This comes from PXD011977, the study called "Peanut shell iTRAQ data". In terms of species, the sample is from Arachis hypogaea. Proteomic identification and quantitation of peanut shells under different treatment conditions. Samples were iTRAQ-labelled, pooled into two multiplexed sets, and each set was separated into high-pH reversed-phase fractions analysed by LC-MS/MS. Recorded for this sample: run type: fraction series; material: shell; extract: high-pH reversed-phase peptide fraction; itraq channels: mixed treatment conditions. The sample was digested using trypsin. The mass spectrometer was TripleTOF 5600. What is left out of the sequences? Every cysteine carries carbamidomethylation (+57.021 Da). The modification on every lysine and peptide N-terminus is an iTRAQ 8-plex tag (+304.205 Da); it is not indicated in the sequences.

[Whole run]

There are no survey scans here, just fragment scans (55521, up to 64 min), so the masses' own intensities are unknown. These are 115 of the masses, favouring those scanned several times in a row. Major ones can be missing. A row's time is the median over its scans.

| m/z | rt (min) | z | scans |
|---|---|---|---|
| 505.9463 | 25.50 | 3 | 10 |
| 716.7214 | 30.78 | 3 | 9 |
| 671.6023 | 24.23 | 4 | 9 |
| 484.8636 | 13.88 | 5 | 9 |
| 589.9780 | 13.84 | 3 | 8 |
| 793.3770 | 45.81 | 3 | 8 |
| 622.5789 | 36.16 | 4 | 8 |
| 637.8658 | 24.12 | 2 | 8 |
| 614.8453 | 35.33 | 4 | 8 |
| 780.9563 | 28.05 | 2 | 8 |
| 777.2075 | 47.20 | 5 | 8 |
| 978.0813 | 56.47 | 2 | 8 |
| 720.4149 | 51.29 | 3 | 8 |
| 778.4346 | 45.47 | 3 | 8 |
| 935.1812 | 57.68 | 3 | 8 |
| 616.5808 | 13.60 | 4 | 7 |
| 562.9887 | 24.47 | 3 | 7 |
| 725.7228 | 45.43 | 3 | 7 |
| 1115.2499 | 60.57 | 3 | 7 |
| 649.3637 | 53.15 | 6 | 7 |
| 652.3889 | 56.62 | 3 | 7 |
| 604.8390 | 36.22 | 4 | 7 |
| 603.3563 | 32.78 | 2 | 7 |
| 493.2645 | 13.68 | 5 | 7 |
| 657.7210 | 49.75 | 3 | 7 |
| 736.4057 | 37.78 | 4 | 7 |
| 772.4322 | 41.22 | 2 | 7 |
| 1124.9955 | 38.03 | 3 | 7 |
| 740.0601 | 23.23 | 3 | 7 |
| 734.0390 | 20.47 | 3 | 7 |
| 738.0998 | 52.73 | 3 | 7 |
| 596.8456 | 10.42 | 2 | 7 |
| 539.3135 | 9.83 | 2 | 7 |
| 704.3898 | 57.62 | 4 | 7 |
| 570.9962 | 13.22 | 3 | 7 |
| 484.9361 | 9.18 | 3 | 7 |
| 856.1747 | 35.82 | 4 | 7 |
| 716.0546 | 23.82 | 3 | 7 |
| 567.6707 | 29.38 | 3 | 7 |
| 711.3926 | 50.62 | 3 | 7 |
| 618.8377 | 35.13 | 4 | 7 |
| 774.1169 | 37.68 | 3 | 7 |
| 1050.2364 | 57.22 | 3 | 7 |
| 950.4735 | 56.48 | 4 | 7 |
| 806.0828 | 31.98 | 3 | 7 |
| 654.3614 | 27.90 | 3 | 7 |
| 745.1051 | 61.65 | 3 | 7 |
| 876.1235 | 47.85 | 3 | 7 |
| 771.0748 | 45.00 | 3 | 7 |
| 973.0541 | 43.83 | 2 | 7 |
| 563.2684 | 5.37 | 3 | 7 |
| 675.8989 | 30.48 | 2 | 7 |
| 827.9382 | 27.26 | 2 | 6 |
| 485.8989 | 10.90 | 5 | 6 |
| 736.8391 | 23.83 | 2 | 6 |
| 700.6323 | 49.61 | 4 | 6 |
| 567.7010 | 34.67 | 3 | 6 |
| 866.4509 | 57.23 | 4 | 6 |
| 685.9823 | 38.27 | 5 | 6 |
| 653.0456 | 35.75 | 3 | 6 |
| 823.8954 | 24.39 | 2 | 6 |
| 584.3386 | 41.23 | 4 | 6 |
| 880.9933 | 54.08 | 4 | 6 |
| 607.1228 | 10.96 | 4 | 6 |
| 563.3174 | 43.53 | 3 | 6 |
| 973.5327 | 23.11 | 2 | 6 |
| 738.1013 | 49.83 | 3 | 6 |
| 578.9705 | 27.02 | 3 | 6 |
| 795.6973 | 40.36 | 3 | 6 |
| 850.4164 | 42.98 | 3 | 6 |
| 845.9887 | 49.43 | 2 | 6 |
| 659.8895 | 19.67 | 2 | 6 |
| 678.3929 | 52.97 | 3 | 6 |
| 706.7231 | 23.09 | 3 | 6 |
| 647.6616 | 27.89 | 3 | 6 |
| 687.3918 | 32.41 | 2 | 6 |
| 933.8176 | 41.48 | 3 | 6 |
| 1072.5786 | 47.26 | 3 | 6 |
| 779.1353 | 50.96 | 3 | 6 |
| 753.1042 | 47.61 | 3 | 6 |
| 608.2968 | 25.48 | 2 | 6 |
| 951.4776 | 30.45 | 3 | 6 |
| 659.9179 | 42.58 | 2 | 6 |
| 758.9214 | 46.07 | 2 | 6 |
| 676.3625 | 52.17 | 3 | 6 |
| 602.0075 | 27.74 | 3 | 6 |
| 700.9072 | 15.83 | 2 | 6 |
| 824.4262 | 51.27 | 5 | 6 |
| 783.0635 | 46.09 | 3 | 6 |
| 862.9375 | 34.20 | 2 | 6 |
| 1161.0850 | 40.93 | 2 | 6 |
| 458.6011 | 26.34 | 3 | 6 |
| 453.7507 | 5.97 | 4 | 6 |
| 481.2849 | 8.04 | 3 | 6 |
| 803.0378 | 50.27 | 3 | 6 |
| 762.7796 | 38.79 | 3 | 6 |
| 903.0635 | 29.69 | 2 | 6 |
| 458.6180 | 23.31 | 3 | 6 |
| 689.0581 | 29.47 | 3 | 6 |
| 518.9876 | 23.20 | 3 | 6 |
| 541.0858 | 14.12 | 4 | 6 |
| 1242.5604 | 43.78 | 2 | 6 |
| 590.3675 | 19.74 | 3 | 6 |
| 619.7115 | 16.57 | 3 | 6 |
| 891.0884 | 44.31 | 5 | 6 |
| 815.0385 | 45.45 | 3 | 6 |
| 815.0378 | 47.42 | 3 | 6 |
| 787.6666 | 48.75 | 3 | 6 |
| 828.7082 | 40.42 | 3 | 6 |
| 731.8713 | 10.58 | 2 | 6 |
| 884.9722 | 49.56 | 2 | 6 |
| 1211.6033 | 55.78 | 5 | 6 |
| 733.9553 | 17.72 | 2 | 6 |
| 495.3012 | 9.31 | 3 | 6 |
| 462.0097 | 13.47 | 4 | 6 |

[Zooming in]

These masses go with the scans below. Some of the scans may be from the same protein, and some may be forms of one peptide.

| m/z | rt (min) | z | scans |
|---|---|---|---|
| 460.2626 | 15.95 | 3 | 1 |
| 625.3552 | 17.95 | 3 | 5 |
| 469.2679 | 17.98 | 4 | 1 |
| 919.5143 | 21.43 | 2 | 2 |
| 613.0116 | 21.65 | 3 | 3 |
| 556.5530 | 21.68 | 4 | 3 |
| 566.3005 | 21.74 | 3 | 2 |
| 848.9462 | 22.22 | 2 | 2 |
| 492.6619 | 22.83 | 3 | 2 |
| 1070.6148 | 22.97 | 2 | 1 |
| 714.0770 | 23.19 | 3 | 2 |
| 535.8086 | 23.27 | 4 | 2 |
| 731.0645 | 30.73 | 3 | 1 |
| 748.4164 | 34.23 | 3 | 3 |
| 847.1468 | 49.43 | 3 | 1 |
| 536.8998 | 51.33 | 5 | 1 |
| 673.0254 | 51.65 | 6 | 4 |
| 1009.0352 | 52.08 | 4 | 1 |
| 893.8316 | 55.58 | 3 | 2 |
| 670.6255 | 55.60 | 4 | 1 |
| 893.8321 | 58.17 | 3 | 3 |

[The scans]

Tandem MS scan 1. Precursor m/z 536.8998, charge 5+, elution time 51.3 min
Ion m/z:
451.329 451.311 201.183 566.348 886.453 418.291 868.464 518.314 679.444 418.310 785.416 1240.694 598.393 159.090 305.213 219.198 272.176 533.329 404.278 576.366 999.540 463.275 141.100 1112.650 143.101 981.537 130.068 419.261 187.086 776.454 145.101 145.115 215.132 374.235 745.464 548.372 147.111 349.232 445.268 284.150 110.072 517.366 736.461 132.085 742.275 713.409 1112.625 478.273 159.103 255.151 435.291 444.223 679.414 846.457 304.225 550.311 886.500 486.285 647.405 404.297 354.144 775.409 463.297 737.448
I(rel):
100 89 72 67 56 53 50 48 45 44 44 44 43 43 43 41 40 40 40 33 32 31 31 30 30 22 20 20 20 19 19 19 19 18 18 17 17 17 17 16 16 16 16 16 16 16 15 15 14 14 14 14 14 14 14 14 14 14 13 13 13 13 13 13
Identified fragments:
159.090	W immonium
305.213	intact tag
404.278	b1
451.311	y1
518.314	b2
566.348	y2
679.414	y3
736.461	y4
775.409	b5
846.457	b6
981.537	y16++
Peptide candidates:
* VNAEGAALQGSGWVWLGLDK picked at isotope +1	55%
* VNAEGAALQ[+0.9840]GSGWVWLGLDK	10%
Deamidation and a 13C precursor both add about 1 Da.
From: Superoxide dismutase (Ahy_B10g104164, A0A444X4W6), if the peptide is right

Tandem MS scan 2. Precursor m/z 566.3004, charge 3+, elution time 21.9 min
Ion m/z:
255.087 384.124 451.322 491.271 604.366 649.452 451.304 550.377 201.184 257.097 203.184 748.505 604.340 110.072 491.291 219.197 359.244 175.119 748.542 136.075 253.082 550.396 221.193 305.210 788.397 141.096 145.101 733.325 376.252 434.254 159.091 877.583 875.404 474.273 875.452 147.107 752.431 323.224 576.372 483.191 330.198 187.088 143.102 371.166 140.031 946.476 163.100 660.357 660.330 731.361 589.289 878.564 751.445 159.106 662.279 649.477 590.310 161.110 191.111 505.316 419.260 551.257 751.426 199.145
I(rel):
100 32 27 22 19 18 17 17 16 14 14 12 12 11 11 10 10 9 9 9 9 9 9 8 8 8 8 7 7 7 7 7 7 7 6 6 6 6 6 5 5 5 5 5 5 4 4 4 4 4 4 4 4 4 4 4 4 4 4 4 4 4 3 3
Identified fragments:
175.119	y1
305.210	intact tag
359.244	y3
434.254	b1
474.273	y4
491.271	b2
576.372	a3
589.289	y5
604.366	b3
660.330	y6
731.361	y7
751.426	b4
788.397	y8
875.404	y9
946.476	y10
Peptide candidates:
* EGIFASGAADDAIR	99%
From: Probable cytosolic iron-sulfur protein assembly protein CIAO1 homolog (Ahy_B06g083268, A0A444YPI3)

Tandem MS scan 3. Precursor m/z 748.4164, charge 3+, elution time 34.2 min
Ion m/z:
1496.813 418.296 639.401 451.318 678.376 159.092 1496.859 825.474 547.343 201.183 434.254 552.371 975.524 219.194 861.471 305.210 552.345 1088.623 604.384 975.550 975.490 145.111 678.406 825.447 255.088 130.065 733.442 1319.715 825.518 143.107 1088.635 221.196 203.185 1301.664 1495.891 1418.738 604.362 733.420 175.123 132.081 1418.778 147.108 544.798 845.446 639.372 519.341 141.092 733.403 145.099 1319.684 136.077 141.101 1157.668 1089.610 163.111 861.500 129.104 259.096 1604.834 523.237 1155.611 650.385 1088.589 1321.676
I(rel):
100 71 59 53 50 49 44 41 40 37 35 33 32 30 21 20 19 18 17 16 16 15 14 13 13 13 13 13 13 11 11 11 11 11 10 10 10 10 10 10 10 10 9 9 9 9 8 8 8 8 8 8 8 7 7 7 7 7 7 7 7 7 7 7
Identified fragments:
159.092	W immonium
305.210	intact tag
418.296	b1
451.318	y1
552.371	y2
604.384	b2
639.401	y3
733.420	b3
825.474	y4
861.471	b4
975.524	b5
1088.589	b6
1155.611	y8
1301.664	b9-H2O
1319.684	b9
1418.738	b10
1604.834	b11
Peptide candidates:
* IWEQNLSSGVWSTK	99%
From: Probable cytosolic iron-sulfur protein assembly protein CIAO1 homolog (Ahy_B06g083268, A0A444YPI3)

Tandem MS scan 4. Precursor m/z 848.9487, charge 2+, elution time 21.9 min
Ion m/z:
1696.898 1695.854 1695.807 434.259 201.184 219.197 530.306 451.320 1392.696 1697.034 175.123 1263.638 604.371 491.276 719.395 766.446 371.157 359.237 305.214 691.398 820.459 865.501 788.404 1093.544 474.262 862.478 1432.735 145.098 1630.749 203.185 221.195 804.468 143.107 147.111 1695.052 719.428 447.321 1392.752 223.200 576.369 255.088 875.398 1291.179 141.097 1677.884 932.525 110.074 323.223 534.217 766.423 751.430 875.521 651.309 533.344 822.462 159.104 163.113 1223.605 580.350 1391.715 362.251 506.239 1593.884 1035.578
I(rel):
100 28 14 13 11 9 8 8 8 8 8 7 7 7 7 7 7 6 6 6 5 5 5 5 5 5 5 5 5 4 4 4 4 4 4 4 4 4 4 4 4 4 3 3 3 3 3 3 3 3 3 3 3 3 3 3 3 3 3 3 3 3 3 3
The same neutral mass as scan 2, at another charge and at about the same time. Recurring here: that scan's b1, b2, b3, b4, y3, y4 and y8.
Identified fragments:
305.214	intact tag
359.237	y3
434.259	b1
474.262	y4
491.276	b2
576.369	a3
604.371	b3
751.430	b4
788.404	y8
804.468	b5-H2O
822.462	b5
1093.544	y11
1223.605	b10
1263.638	y13
Peptide candidates:
* EGIFASGAADDAIR	99%
From: Probable cytosolic iron-sulfur protein assembly protein CIAO1 homolog (Ahy_B06g083268, A0A444YPI3)

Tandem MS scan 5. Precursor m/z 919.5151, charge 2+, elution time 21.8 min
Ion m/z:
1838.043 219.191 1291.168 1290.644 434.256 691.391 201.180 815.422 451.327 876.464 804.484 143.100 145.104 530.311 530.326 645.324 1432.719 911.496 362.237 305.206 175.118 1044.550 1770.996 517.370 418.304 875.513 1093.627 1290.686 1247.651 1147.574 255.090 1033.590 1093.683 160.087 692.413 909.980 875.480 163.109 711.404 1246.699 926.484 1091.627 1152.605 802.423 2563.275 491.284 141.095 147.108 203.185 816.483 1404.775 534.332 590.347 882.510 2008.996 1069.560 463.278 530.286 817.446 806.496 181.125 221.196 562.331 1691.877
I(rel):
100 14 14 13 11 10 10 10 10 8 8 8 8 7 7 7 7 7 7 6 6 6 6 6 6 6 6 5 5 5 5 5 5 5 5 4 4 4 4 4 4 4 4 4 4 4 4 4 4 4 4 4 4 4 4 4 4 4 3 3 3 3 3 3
Identified fragments:
434.256	b1
451.327	y1
463.278	a2
491.284	b2
590.347	b3
875.480	b6
Peptide candidates:
* EGVAVDFEYAK picked at isotope +2	40%
From: L-ascorbate peroxidase (Ahy_Scaffold1g107121, A0A444WUK2), if the peptide is right

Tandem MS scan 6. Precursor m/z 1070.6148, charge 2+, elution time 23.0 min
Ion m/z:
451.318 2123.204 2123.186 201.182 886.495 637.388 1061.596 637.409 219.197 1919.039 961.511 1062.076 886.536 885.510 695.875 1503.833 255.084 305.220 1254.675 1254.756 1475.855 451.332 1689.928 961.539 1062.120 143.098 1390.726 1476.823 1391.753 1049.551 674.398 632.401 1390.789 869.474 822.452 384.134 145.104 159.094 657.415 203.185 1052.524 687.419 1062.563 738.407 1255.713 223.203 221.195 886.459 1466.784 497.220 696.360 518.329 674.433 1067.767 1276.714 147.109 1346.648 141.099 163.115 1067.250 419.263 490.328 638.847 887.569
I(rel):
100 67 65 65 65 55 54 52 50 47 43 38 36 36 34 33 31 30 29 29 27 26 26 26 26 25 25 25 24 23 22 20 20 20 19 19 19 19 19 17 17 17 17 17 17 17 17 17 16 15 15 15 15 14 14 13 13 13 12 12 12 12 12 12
Identified fragments:
159.094	W immonium
419.263	b1
451.318	y1
490.328	a2
518.329	b2
637.388	y2
638.847	b8++
674.433	b3
695.875	b9++
869.474	b5-NH3
886.495	b5
961.539	y5-NH3
1049.551	b6
1061.596	precursor-H2O++
1062.076	precursor-NH3++
1276.714	b8
1390.726	b9
1466.784	y9
1503.833	b10
1689.928	b11
Peptide candidates:
* NVRPDYLNNIWK	99%
From: Superoxide dismutase (Ahy_B10g104164, A0A444X4W6)

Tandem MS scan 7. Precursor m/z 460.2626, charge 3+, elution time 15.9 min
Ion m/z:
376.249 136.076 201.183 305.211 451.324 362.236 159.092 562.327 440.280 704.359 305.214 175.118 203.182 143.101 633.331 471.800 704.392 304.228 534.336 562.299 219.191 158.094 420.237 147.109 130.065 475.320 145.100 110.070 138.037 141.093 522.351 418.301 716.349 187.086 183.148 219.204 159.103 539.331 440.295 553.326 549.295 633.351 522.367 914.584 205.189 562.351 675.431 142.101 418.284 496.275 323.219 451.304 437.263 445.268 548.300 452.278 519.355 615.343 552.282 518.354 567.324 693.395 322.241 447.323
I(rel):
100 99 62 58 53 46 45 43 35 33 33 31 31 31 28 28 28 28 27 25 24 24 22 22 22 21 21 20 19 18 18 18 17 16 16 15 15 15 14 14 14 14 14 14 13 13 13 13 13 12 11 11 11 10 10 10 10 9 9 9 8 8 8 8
Identified fragments:
158.094	y1-NH3
159.092	W immonium
175.118	y1
305.211	intact tag
376.249	b1
534.336	a2
562.299	y5
562.327	b2
633.331	y6
704.359	y7
Peptide candidates:
* AWIAASSNVR	99%
From: Metallo-beta-lactamase domain-containing protein (Ahy_A09g042070, A0A445BER0)

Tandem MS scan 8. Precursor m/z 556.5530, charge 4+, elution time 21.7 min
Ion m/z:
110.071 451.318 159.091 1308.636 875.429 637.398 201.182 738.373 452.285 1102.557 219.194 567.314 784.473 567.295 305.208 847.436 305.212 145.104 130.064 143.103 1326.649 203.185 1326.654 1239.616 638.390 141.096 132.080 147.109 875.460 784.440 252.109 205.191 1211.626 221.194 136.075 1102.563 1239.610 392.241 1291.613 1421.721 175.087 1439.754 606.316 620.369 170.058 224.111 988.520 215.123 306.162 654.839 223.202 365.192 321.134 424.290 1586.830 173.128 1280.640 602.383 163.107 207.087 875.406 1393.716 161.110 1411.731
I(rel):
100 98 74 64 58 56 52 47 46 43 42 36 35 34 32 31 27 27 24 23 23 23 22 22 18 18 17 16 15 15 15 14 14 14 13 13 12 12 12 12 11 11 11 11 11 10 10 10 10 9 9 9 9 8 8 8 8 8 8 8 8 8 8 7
Identified fragments:
110.071	H immonium
159.091	W immonium
252.109	int NH
305.212	intact tag
365.192	int HIN
424.290	a1
451.318	y1
452.285	b1
567.314	b2
606.316	b3-H2O
620.369	y2-NH3
637.398	y2
738.373	b5
784.473	y3
847.436	a6
875.429	b6
988.520	b7
1102.557	b8
1211.626	a9
1239.616	b9
1308.636	b10-H2O
1326.649	b10
1411.731	a11
1421.721	b11-H2O
1439.754	b11
1586.830	b12
Peptide candidates:
* FN[+0.9840]GGGHINHSIFWK	99%
From: Superoxide dismutase (Ahy_B10g104164, A0A444X4W6)

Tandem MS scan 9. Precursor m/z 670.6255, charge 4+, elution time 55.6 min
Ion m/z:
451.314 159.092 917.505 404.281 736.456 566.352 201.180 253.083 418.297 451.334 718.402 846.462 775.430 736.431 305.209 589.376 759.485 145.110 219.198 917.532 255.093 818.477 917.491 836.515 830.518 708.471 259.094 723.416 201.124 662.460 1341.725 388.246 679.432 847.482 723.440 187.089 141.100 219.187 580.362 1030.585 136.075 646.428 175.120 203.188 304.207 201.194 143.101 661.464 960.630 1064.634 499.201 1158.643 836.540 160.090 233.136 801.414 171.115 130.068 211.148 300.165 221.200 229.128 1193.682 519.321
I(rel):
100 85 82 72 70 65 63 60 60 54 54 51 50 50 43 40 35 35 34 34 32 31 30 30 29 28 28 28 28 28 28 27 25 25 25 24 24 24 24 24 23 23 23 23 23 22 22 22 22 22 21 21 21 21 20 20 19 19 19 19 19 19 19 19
Identified fragments:
159.092	W immonium
404.281	b1
451.314	y1
566.352	y2
679.432	y3
718.402	b4
736.456	y4
775.430	b5
846.462	b6
917.505	b7
1030.585	b8
1158.643	b9
1341.725	b12-H2O
Peptide candidates:
* VNAEGAALQGSGWVWLGLDK	99%
From: Superoxide dismutase (Ahy_B10g104164, A0A444X4W6)

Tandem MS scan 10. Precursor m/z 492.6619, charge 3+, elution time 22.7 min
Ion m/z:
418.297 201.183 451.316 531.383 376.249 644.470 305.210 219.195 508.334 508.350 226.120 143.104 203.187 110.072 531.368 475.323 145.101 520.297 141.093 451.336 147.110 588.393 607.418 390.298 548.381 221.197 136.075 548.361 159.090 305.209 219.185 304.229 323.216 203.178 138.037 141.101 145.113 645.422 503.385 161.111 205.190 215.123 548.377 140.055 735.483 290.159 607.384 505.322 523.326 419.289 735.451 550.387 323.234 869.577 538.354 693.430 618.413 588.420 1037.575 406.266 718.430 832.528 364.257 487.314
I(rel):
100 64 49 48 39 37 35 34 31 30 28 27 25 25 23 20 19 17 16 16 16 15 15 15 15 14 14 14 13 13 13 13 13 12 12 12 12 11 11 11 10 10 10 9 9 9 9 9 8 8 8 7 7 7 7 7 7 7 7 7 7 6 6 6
Identified fragments:
390.298	a1
418.297	b1
451.316	y1
503.385	a2
508.334	y2
531.383	b2
607.418	y3
644.470	b3
718.430	y4-NH3
832.528	y5
869.577	b5
Peptide candidates:
* LILPQVGK	80%
From: CCR4-NOT transcription complex subunit (Ahy_A06g029283, A0A445CT03), if the peptide is right

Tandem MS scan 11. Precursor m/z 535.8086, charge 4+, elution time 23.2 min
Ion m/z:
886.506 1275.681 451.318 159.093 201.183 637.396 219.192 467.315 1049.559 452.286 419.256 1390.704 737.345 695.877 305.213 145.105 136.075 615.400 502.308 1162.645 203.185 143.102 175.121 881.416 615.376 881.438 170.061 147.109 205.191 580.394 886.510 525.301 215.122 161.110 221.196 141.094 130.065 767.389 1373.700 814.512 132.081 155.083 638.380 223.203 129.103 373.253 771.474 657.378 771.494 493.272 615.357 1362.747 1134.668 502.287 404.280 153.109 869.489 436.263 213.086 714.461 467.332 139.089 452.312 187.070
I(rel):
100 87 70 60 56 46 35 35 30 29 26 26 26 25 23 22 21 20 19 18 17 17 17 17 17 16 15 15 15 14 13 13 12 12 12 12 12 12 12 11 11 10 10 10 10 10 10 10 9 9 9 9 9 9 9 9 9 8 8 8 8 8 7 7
The same neutral mass as scan 6, in a different charge state and at about the same time. The peaks in common include that scan's b1, b5, b6, b9++, y1 and y2.
Identified fragments:
136.075	Y immonium
159.093	W immonium
305.213	intact tag
419.256	b1
451.318	y1
637.396	y2
695.877	b9++
771.474	b4
869.489	b5-NH3
886.506	b5
1049.559	b6
1162.645	b7
1373.700	b9-NH3
Peptide candidates:
* NVRPDYLNNIWK	99%
From: Superoxide dismutase (Ahy_B10g104164, A0A444X4W6)

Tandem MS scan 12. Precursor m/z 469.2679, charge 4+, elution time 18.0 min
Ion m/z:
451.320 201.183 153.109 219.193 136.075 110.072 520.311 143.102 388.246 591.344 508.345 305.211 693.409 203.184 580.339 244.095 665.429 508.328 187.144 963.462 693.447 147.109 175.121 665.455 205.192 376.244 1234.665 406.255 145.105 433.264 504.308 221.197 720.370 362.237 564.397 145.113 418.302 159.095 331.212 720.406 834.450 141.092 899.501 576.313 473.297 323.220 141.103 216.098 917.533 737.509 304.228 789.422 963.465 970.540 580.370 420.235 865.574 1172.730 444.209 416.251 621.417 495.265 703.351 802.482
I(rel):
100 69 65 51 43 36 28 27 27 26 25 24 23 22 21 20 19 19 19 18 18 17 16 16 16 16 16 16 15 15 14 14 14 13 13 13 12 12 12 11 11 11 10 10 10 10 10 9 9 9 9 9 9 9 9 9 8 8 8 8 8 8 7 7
Identified fragments:
305.211	intact tag
406.255	b1
451.320	y1
520.311	b2
564.397	y2
591.344	b3
665.455	y3
703.351	b4-NH3
720.370	b4
963.465	b6
Peptide candidates:
* TNAENEFVTIK	99%
From: Keratin, type II cytoskeletal 1 (KRT1, P04264, Homo sapiens) (or a close relative), a common contaminant

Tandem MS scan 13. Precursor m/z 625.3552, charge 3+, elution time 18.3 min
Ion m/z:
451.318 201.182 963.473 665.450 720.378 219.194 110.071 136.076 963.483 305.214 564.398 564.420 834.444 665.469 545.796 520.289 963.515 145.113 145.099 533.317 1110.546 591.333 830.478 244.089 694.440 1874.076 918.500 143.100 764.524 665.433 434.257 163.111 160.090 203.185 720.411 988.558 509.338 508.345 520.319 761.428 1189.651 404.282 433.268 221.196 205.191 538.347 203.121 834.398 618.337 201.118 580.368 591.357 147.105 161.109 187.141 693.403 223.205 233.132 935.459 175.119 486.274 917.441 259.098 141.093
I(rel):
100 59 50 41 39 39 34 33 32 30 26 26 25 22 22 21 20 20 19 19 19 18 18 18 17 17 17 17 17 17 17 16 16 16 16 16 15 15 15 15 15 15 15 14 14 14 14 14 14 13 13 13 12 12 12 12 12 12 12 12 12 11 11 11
The same neutral mass as scan 12, at another charge and at about the same time. The peaks in common include scan 12's b3, b4, b6, y1, y2 and y3.
Identified fragments:
305.214	intact tag
451.318	y1
564.398	y2
591.333	b3
665.450	y3
720.378	b4
764.524	y4
963.473	b6
1110.546	b7
Peptide candidates:
* TNAENEFVTIK	99%
From: Keratin, type II cytoskeletal 1 (KRT1, P04264, Homo sapiens) (or a close relative), a common contaminant

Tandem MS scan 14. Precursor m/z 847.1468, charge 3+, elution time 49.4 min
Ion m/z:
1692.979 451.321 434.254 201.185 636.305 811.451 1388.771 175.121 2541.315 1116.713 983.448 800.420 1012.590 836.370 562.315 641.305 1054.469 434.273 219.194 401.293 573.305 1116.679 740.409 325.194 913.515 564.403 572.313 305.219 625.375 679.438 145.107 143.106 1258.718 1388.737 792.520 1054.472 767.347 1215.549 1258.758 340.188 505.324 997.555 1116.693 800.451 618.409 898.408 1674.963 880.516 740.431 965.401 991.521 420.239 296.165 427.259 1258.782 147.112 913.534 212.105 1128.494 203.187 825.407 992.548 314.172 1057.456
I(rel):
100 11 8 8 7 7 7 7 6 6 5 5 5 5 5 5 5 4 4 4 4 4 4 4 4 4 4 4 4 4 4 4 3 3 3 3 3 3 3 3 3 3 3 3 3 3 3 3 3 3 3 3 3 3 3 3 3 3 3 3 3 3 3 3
Identified fragments:
451.321	y1
505.324	b2
564.403	y2
618.409	b3
679.438	y3
792.520	y4
991.521	b7
1116.693	y7
Peptide candidates:
* SIISGDNPGFMPNILDIK	90%
From: cysteine synthase (Ahy_B06g083871, A0A444YQJ1)

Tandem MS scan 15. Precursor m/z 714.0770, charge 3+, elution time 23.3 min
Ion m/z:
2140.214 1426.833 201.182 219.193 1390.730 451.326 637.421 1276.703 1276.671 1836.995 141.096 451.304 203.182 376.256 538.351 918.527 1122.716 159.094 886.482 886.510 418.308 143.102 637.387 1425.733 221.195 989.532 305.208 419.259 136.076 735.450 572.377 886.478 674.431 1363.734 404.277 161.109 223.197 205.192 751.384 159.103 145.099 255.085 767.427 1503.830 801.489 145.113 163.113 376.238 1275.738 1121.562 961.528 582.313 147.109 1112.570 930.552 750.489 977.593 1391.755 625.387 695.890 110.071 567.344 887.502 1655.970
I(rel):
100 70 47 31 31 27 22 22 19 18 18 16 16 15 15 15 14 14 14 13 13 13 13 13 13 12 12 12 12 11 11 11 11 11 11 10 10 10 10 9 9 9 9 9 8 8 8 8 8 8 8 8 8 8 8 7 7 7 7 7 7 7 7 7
The same neutral mass as scan 11, in a different charge state and at about the same time. Shared peaks include scan 11's b1, b5 and y1.
Identified fragments:
136.076	Y immonium
159.094	W immonium
419.259	b1
451.326	y1
674.431	b3
750.489	y3
886.510	b5
1276.703	b8
1390.730	b9
1503.830	b10
2140.214	precursor
Peptide candidates:
* NVRPDYLNNIWK	98%
From: Superoxide dismutase (Ahy_B10g104164, A0A444X4W6)

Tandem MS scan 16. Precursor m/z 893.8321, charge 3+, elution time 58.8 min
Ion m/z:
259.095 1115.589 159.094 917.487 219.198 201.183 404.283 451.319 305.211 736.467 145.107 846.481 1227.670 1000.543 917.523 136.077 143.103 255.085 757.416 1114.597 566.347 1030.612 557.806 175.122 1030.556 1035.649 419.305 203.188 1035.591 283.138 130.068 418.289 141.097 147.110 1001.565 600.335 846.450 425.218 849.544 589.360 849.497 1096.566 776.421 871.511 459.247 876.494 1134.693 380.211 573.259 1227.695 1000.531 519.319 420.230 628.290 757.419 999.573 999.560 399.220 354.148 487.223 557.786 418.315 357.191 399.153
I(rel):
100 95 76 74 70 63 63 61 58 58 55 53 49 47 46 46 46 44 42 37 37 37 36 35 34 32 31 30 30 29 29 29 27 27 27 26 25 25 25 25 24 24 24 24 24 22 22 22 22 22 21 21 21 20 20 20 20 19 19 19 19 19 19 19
The same neutral mass as scan 9, at another charge, but 3 min later. Recurring here: scan 9's b1, b6, b7, y1 and y2.
Identified fragments:
159.094	W immonium
357.191	int WLG
404.283	b1
451.319	y1
566.347	y2
589.360	b3
757.416	b5-H2O
846.450	b6
849.544	y5
917.487	b7
917.523	y14++
1134.693	y7
Peptide candidates:
* VNAEGAALQGSGWVWLGLDK	90%
From: Superoxide dismutase (Ahy_B10g104164, A0A444X4W6)

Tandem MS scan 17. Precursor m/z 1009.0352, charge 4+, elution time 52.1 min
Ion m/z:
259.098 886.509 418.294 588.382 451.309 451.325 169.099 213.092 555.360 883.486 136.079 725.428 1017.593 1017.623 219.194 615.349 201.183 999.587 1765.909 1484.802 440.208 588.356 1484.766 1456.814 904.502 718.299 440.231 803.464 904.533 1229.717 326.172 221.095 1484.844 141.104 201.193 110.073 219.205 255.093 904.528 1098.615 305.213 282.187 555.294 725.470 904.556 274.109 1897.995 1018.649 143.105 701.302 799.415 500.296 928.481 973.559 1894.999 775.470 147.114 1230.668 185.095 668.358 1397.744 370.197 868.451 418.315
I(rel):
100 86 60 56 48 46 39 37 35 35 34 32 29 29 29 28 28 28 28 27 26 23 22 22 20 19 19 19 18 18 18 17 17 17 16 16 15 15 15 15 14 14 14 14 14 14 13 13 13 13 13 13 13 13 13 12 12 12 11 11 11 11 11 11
Identified fragments:
110.073	H immonium
305.213	intact tag
326.172	int LPD
418.294	b1
451.325	y1
500.296	b6-H2O++
555.360	b2
588.382	y2
615.349	b8++
725.428	y3
803.464	b4
883.486	y13++
886.509	b5-H2O
904.528	b5
999.587	b6-H2O
1017.593	b6
1098.615	y6
1397.744	y9
1456.814	b10
1484.766	y10
1894.999	y14
1897.995	b13
Peptide candidates:
* LHTFTLPDLNYDYGALEPAISGEIMEIHHK	99%
From: Superoxide dismutase (Ahy_B10g104164, A0A444X4W6)

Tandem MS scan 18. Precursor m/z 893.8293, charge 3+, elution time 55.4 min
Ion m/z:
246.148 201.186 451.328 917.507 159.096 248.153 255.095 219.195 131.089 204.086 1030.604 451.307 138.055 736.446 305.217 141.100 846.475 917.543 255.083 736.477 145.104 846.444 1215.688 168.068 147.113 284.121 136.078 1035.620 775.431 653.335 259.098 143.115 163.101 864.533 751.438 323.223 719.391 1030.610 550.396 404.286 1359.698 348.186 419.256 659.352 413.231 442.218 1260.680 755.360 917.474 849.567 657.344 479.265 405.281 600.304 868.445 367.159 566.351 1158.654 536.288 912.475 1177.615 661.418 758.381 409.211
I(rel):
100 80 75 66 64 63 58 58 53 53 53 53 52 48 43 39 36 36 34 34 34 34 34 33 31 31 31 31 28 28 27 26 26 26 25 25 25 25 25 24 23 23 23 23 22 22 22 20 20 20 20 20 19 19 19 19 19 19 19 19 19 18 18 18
The same neutral mass as scan 9, in a different charge state and at about the same time. Recurring here: that scan's b1, b5, b6, b7, b8, b9, y2 and y4.
Identified fragments:
159.096	W immonium
305.217	intact tag
404.286	b1
451.328	y1
566.351	y2
661.418	y3-H2O
736.446	y4
775.431	b5
846.475	b6
917.507	b7
1030.604	b8
1035.620	y6
1158.654	b9
1215.688	b10
1359.698	b12
Peptide candidates:
* VNAEGAALQGSGWVWLGLDK	99%
From: Superoxide dismutase (Ahy_B10g104164, A0A444X4W6)

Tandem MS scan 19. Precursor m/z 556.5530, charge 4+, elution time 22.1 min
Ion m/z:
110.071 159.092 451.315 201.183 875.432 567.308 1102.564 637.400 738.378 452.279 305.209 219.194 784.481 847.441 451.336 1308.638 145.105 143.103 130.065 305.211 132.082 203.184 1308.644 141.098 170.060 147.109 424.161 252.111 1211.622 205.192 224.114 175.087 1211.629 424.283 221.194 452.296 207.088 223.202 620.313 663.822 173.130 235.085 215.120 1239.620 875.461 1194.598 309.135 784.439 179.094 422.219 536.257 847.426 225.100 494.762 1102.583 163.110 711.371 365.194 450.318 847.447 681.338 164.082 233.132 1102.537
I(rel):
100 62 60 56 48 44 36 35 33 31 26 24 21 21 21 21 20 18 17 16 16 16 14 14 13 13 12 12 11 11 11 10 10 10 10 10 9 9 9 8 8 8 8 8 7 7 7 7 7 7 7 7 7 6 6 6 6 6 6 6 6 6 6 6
Same precursor as scan 8 and at about the same time. The peaks in common include scan 8's b2, b5, b6, b8, b9, y1, y2 and y3.
Identified fragments:
110.071	H immonium
159.092	W immonium
207.088	int HS-H2O
224.114	int NH-CO
225.100	int HS
252.111	int NH
305.211	intact tag
365.194	int HIN
424.283	a1
451.315	y1
452.279	b1
494.762	b7++
567.308	b2
620.313	b9++
637.400	y2
663.822	b10++
681.338	b4
711.371	b11-H2O++
738.378	b5
784.481	y3
847.441	a6
875.432	b6
1102.564	b8
1211.622	a9
1239.620	b9
1308.638	b10-H2O
Peptide candidates:
* FN[+0.9840]GGGHINHSIFWK	99%
From: Superoxide dismutase (Ahy_B10g104164, A0A444X4W6)

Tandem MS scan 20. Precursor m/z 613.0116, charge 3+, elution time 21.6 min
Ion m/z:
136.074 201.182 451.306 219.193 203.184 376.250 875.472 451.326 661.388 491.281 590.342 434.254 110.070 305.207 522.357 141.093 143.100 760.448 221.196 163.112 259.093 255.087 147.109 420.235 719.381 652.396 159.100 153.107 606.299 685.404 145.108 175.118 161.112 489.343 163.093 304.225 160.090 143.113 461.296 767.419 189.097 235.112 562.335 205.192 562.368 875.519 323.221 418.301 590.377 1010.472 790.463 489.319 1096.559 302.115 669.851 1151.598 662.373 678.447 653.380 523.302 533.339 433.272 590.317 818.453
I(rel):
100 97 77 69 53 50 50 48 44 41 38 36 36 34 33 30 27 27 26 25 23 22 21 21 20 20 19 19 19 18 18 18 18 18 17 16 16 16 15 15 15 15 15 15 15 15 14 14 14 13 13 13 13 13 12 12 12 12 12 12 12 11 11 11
Identified fragments:
136.074	Y immonium
434.254	b1
451.326	y1
491.281	b2
522.357	y2
590.342	b3
661.388	b4
760.448	b5
875.472	b6
1151.598	b8
Peptide candidates:
* EGVAVDFEYAK picked at isotope +1	99%
From: L-ascorbate peroxidase (Ahy_Scaffold1g107121, A0A444WUK2)

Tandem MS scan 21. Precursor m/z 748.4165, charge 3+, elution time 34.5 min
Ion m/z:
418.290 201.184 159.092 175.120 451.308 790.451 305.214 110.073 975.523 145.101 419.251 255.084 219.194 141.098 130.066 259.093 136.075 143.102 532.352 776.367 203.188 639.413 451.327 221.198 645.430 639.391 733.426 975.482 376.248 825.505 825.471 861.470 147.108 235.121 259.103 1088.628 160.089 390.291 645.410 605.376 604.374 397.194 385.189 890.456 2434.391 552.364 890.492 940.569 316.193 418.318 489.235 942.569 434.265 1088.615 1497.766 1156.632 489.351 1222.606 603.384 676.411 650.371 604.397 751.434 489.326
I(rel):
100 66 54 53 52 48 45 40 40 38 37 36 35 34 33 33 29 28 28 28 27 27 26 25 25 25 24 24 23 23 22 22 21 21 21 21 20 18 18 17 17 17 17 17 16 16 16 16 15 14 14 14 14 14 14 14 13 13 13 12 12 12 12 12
The same precursor as scan 3 and at about the same time. Shared peaks include that scan's b2, b3, b4, b5, y1, y2, y3 and y4.
Identified fragments:
159.092	W immonium
305.214	intact tag
418.290	b1
451.327	y1
552.364	y2
604.374	b2
639.391	y3
733.426	b3
825.471	y4
861.470	b4
975.523	b5
1088.615	b6
Peptide candidates:
* IWEQNLSSGVWSTK	99%
From: Probable cytosolic iron-sulfur protein assembly protein CIAO1 homolog (Ahy_B06g083268, A0A444YPI3)

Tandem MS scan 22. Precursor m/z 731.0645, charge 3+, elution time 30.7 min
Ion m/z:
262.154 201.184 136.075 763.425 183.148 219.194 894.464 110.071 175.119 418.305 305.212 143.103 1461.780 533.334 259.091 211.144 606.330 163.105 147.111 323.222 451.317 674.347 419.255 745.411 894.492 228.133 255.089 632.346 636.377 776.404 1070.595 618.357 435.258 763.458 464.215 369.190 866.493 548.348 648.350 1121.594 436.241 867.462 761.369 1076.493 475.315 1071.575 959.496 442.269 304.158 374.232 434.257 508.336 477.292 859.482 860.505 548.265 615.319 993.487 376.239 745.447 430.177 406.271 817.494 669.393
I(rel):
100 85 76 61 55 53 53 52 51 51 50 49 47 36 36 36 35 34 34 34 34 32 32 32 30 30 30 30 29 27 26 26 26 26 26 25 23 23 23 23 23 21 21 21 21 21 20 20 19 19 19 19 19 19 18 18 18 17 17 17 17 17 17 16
Identified fragments:
175.119	y1
262.154	y2
305.212	intact tag
418.305	b1
464.215	y4
475.315	b2
674.347	y6
745.411	b6-H2O
761.369	y7
763.425	b6
894.464	b7
1070.595	y10
1121.594	b9
Peptide candidates:
* LGGSSGMVQPLVSPLSN[+0.9840]SR	98%
From: CCR4-NOT transcription complex subunit (Ahy_A06g029283, A0A445CT03)

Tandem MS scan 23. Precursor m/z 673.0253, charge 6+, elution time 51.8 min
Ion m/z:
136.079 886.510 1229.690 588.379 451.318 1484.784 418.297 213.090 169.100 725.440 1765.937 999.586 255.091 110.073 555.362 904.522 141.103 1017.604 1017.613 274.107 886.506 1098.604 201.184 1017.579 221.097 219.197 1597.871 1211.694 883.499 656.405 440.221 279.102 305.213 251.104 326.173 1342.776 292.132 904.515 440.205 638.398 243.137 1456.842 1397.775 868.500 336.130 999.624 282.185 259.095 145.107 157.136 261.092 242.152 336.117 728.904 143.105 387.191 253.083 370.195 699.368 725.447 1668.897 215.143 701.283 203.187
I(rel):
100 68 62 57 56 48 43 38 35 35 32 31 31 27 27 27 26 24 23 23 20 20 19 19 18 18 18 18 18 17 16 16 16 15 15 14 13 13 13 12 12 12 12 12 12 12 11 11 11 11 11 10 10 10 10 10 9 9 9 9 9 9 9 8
Same neutral mass as scan 17, in a different charge state and at about the same time. Shared peaks include scan 17's b5, b6, y1, y2, y3, y6, y10 and y13++.
Identified fragments:
110.073	H immonium
136.079	Y immonium
242.152	int GAL
243.137	int LE
261.092	int ME
292.132	int YGA
305.213	intact tag
326.173	int LPD
387.191	int ISGE
418.297	b1
451.318	y1
555.362	b2
588.379	y2
638.398	b3-H2O
656.405	b3
699.368	y9++
725.440	y3
728.904	b10++
883.499	y13++
886.510	b5-H2O
904.522	b5
999.586	b6-H2O
1017.604	b6
1098.604	y6
1211.694	y7
1229.690	b8
1342.776	b9
1397.775	y9
1484.784	y10
1597.871	y11
1668.897	y12
1765.937	y13
Peptide candidates:
* LHTFTLPDLNYDYGALEPAISGEIMEIHHK	99%
From: Superoxide dismutase (Ahy_B10g104164, A0A444X4W6)

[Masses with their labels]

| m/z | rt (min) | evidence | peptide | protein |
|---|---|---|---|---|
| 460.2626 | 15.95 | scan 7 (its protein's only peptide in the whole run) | AWIAASSNVR | Metallo-beta-lactamase domain-containing protein (A0A445BER0) (rests on one peptide) |
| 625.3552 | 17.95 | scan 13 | TNAENEFVTIK | KRT1 of Homo sapiens (or a close relative), a contaminant |
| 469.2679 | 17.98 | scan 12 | TNAENEFVTIK | KRT1 of Homo sapiens (or a close relative), a contaminant |
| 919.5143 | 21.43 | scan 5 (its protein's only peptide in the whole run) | EGVAVDFEYAK picked at isotope +2 (only a guess) | L-ascorbate peroxidase (A0A444WUK2), if the peptide is right (rests on one peptide) |
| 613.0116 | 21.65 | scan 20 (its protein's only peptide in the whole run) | EGVAVDFEYAK picked at isotope +1 | L-ascorbate peroxidase (A0A444WUK2) (rests on one peptide) |
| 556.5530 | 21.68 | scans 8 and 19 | FN[+0.9840]GGGHINHSIFWK | Superoxide dismutase (A0A444X4W6) |
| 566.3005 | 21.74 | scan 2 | EGIFASGAADDAIR | Probable cytosolic iron-sulfur protein assembly protein CIAO1 homolog (A0A444YPI3) |
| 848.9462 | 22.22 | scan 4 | EGIFASGAADDAIR | Probable cytosolic iron-sulfur protein assembly protein CIAO1 homolog (A0A444YPI3) |
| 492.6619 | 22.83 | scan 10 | LILPQVGK (uncertain) | CCR4-NOT transcription complex subunit (A0A445CT03), if the peptide is right |
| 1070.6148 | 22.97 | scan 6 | NVRPDYLNNIWK | Superoxide dismutase (A0A444X4W6) |
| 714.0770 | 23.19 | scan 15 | NVRPDYLNNIWK | Superoxide dismutase (A0A444X4W6) |
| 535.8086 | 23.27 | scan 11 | NVRPDYLNNIWK | Superoxide dismutase (A0A444X4W6) |
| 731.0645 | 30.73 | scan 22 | LGGSSGMVQPLVSPLSN[+0.9840]SR | CCR4-NOT transcription complex subunit (A0A445CT03) |
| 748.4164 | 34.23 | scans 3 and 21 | IWEQNLSSGVWSTK | Probable cytosolic iron-sulfur protein assembly protein CIAO1 homolog (A0A444YPI3) |
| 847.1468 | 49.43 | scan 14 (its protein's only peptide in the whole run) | SIISGDNPGFMPNILDIK | cysteine synthase (A0A444YQJ1) (rests on one peptide) |
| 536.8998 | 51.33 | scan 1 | VNAEGAALQGSGWVWLGLDK picked at isotope +1 (uncertain) | Superoxide dismutase (A0A444X4W6), if the peptide is right |
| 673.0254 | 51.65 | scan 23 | LHTFTLPDLNYDYGALEPAISGEIMEIHHK | Superoxide dismutase (A0A444X4W6) |
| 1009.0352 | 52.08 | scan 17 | LHTFTLPDLNYDYGALEPAISGEIMEIHHK | Superoxide dismutase (A0A444X4W6) |
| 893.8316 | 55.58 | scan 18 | VNAEGAALQGSGWVWLGLDK | Superoxide dismutase (A0A444X4W6) |
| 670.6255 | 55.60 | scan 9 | VNAEGAALQGSGWVWLGLDK | Superoxide dismutase (A0A444X4W6) |
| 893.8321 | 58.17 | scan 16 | VNAEGAALQGSGWVWLGLDK | Superoxide dismutase (A0A444X4W6) |

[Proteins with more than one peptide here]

- Scans 2, 3, 4 and 21: 2 peptides of Probable cytosolic iron-sulfur protein assembly protein CIAO1 homolog (Ahy_B06g083268, A0A444YPI3). These scans cover residues 48-61 and 273-286 of its 346 residues.
- Scans 6, 8, 9, 11, 15, 16, 17, 18, 19 and 23: 4 peptides of Superoxide dismutase (Ahy_B10g104164, A0A444X4W6). These scans cover residues 34-63, 101-114, 149-168 and 224-235 of its 251 residues. Scan 1 may belong here too.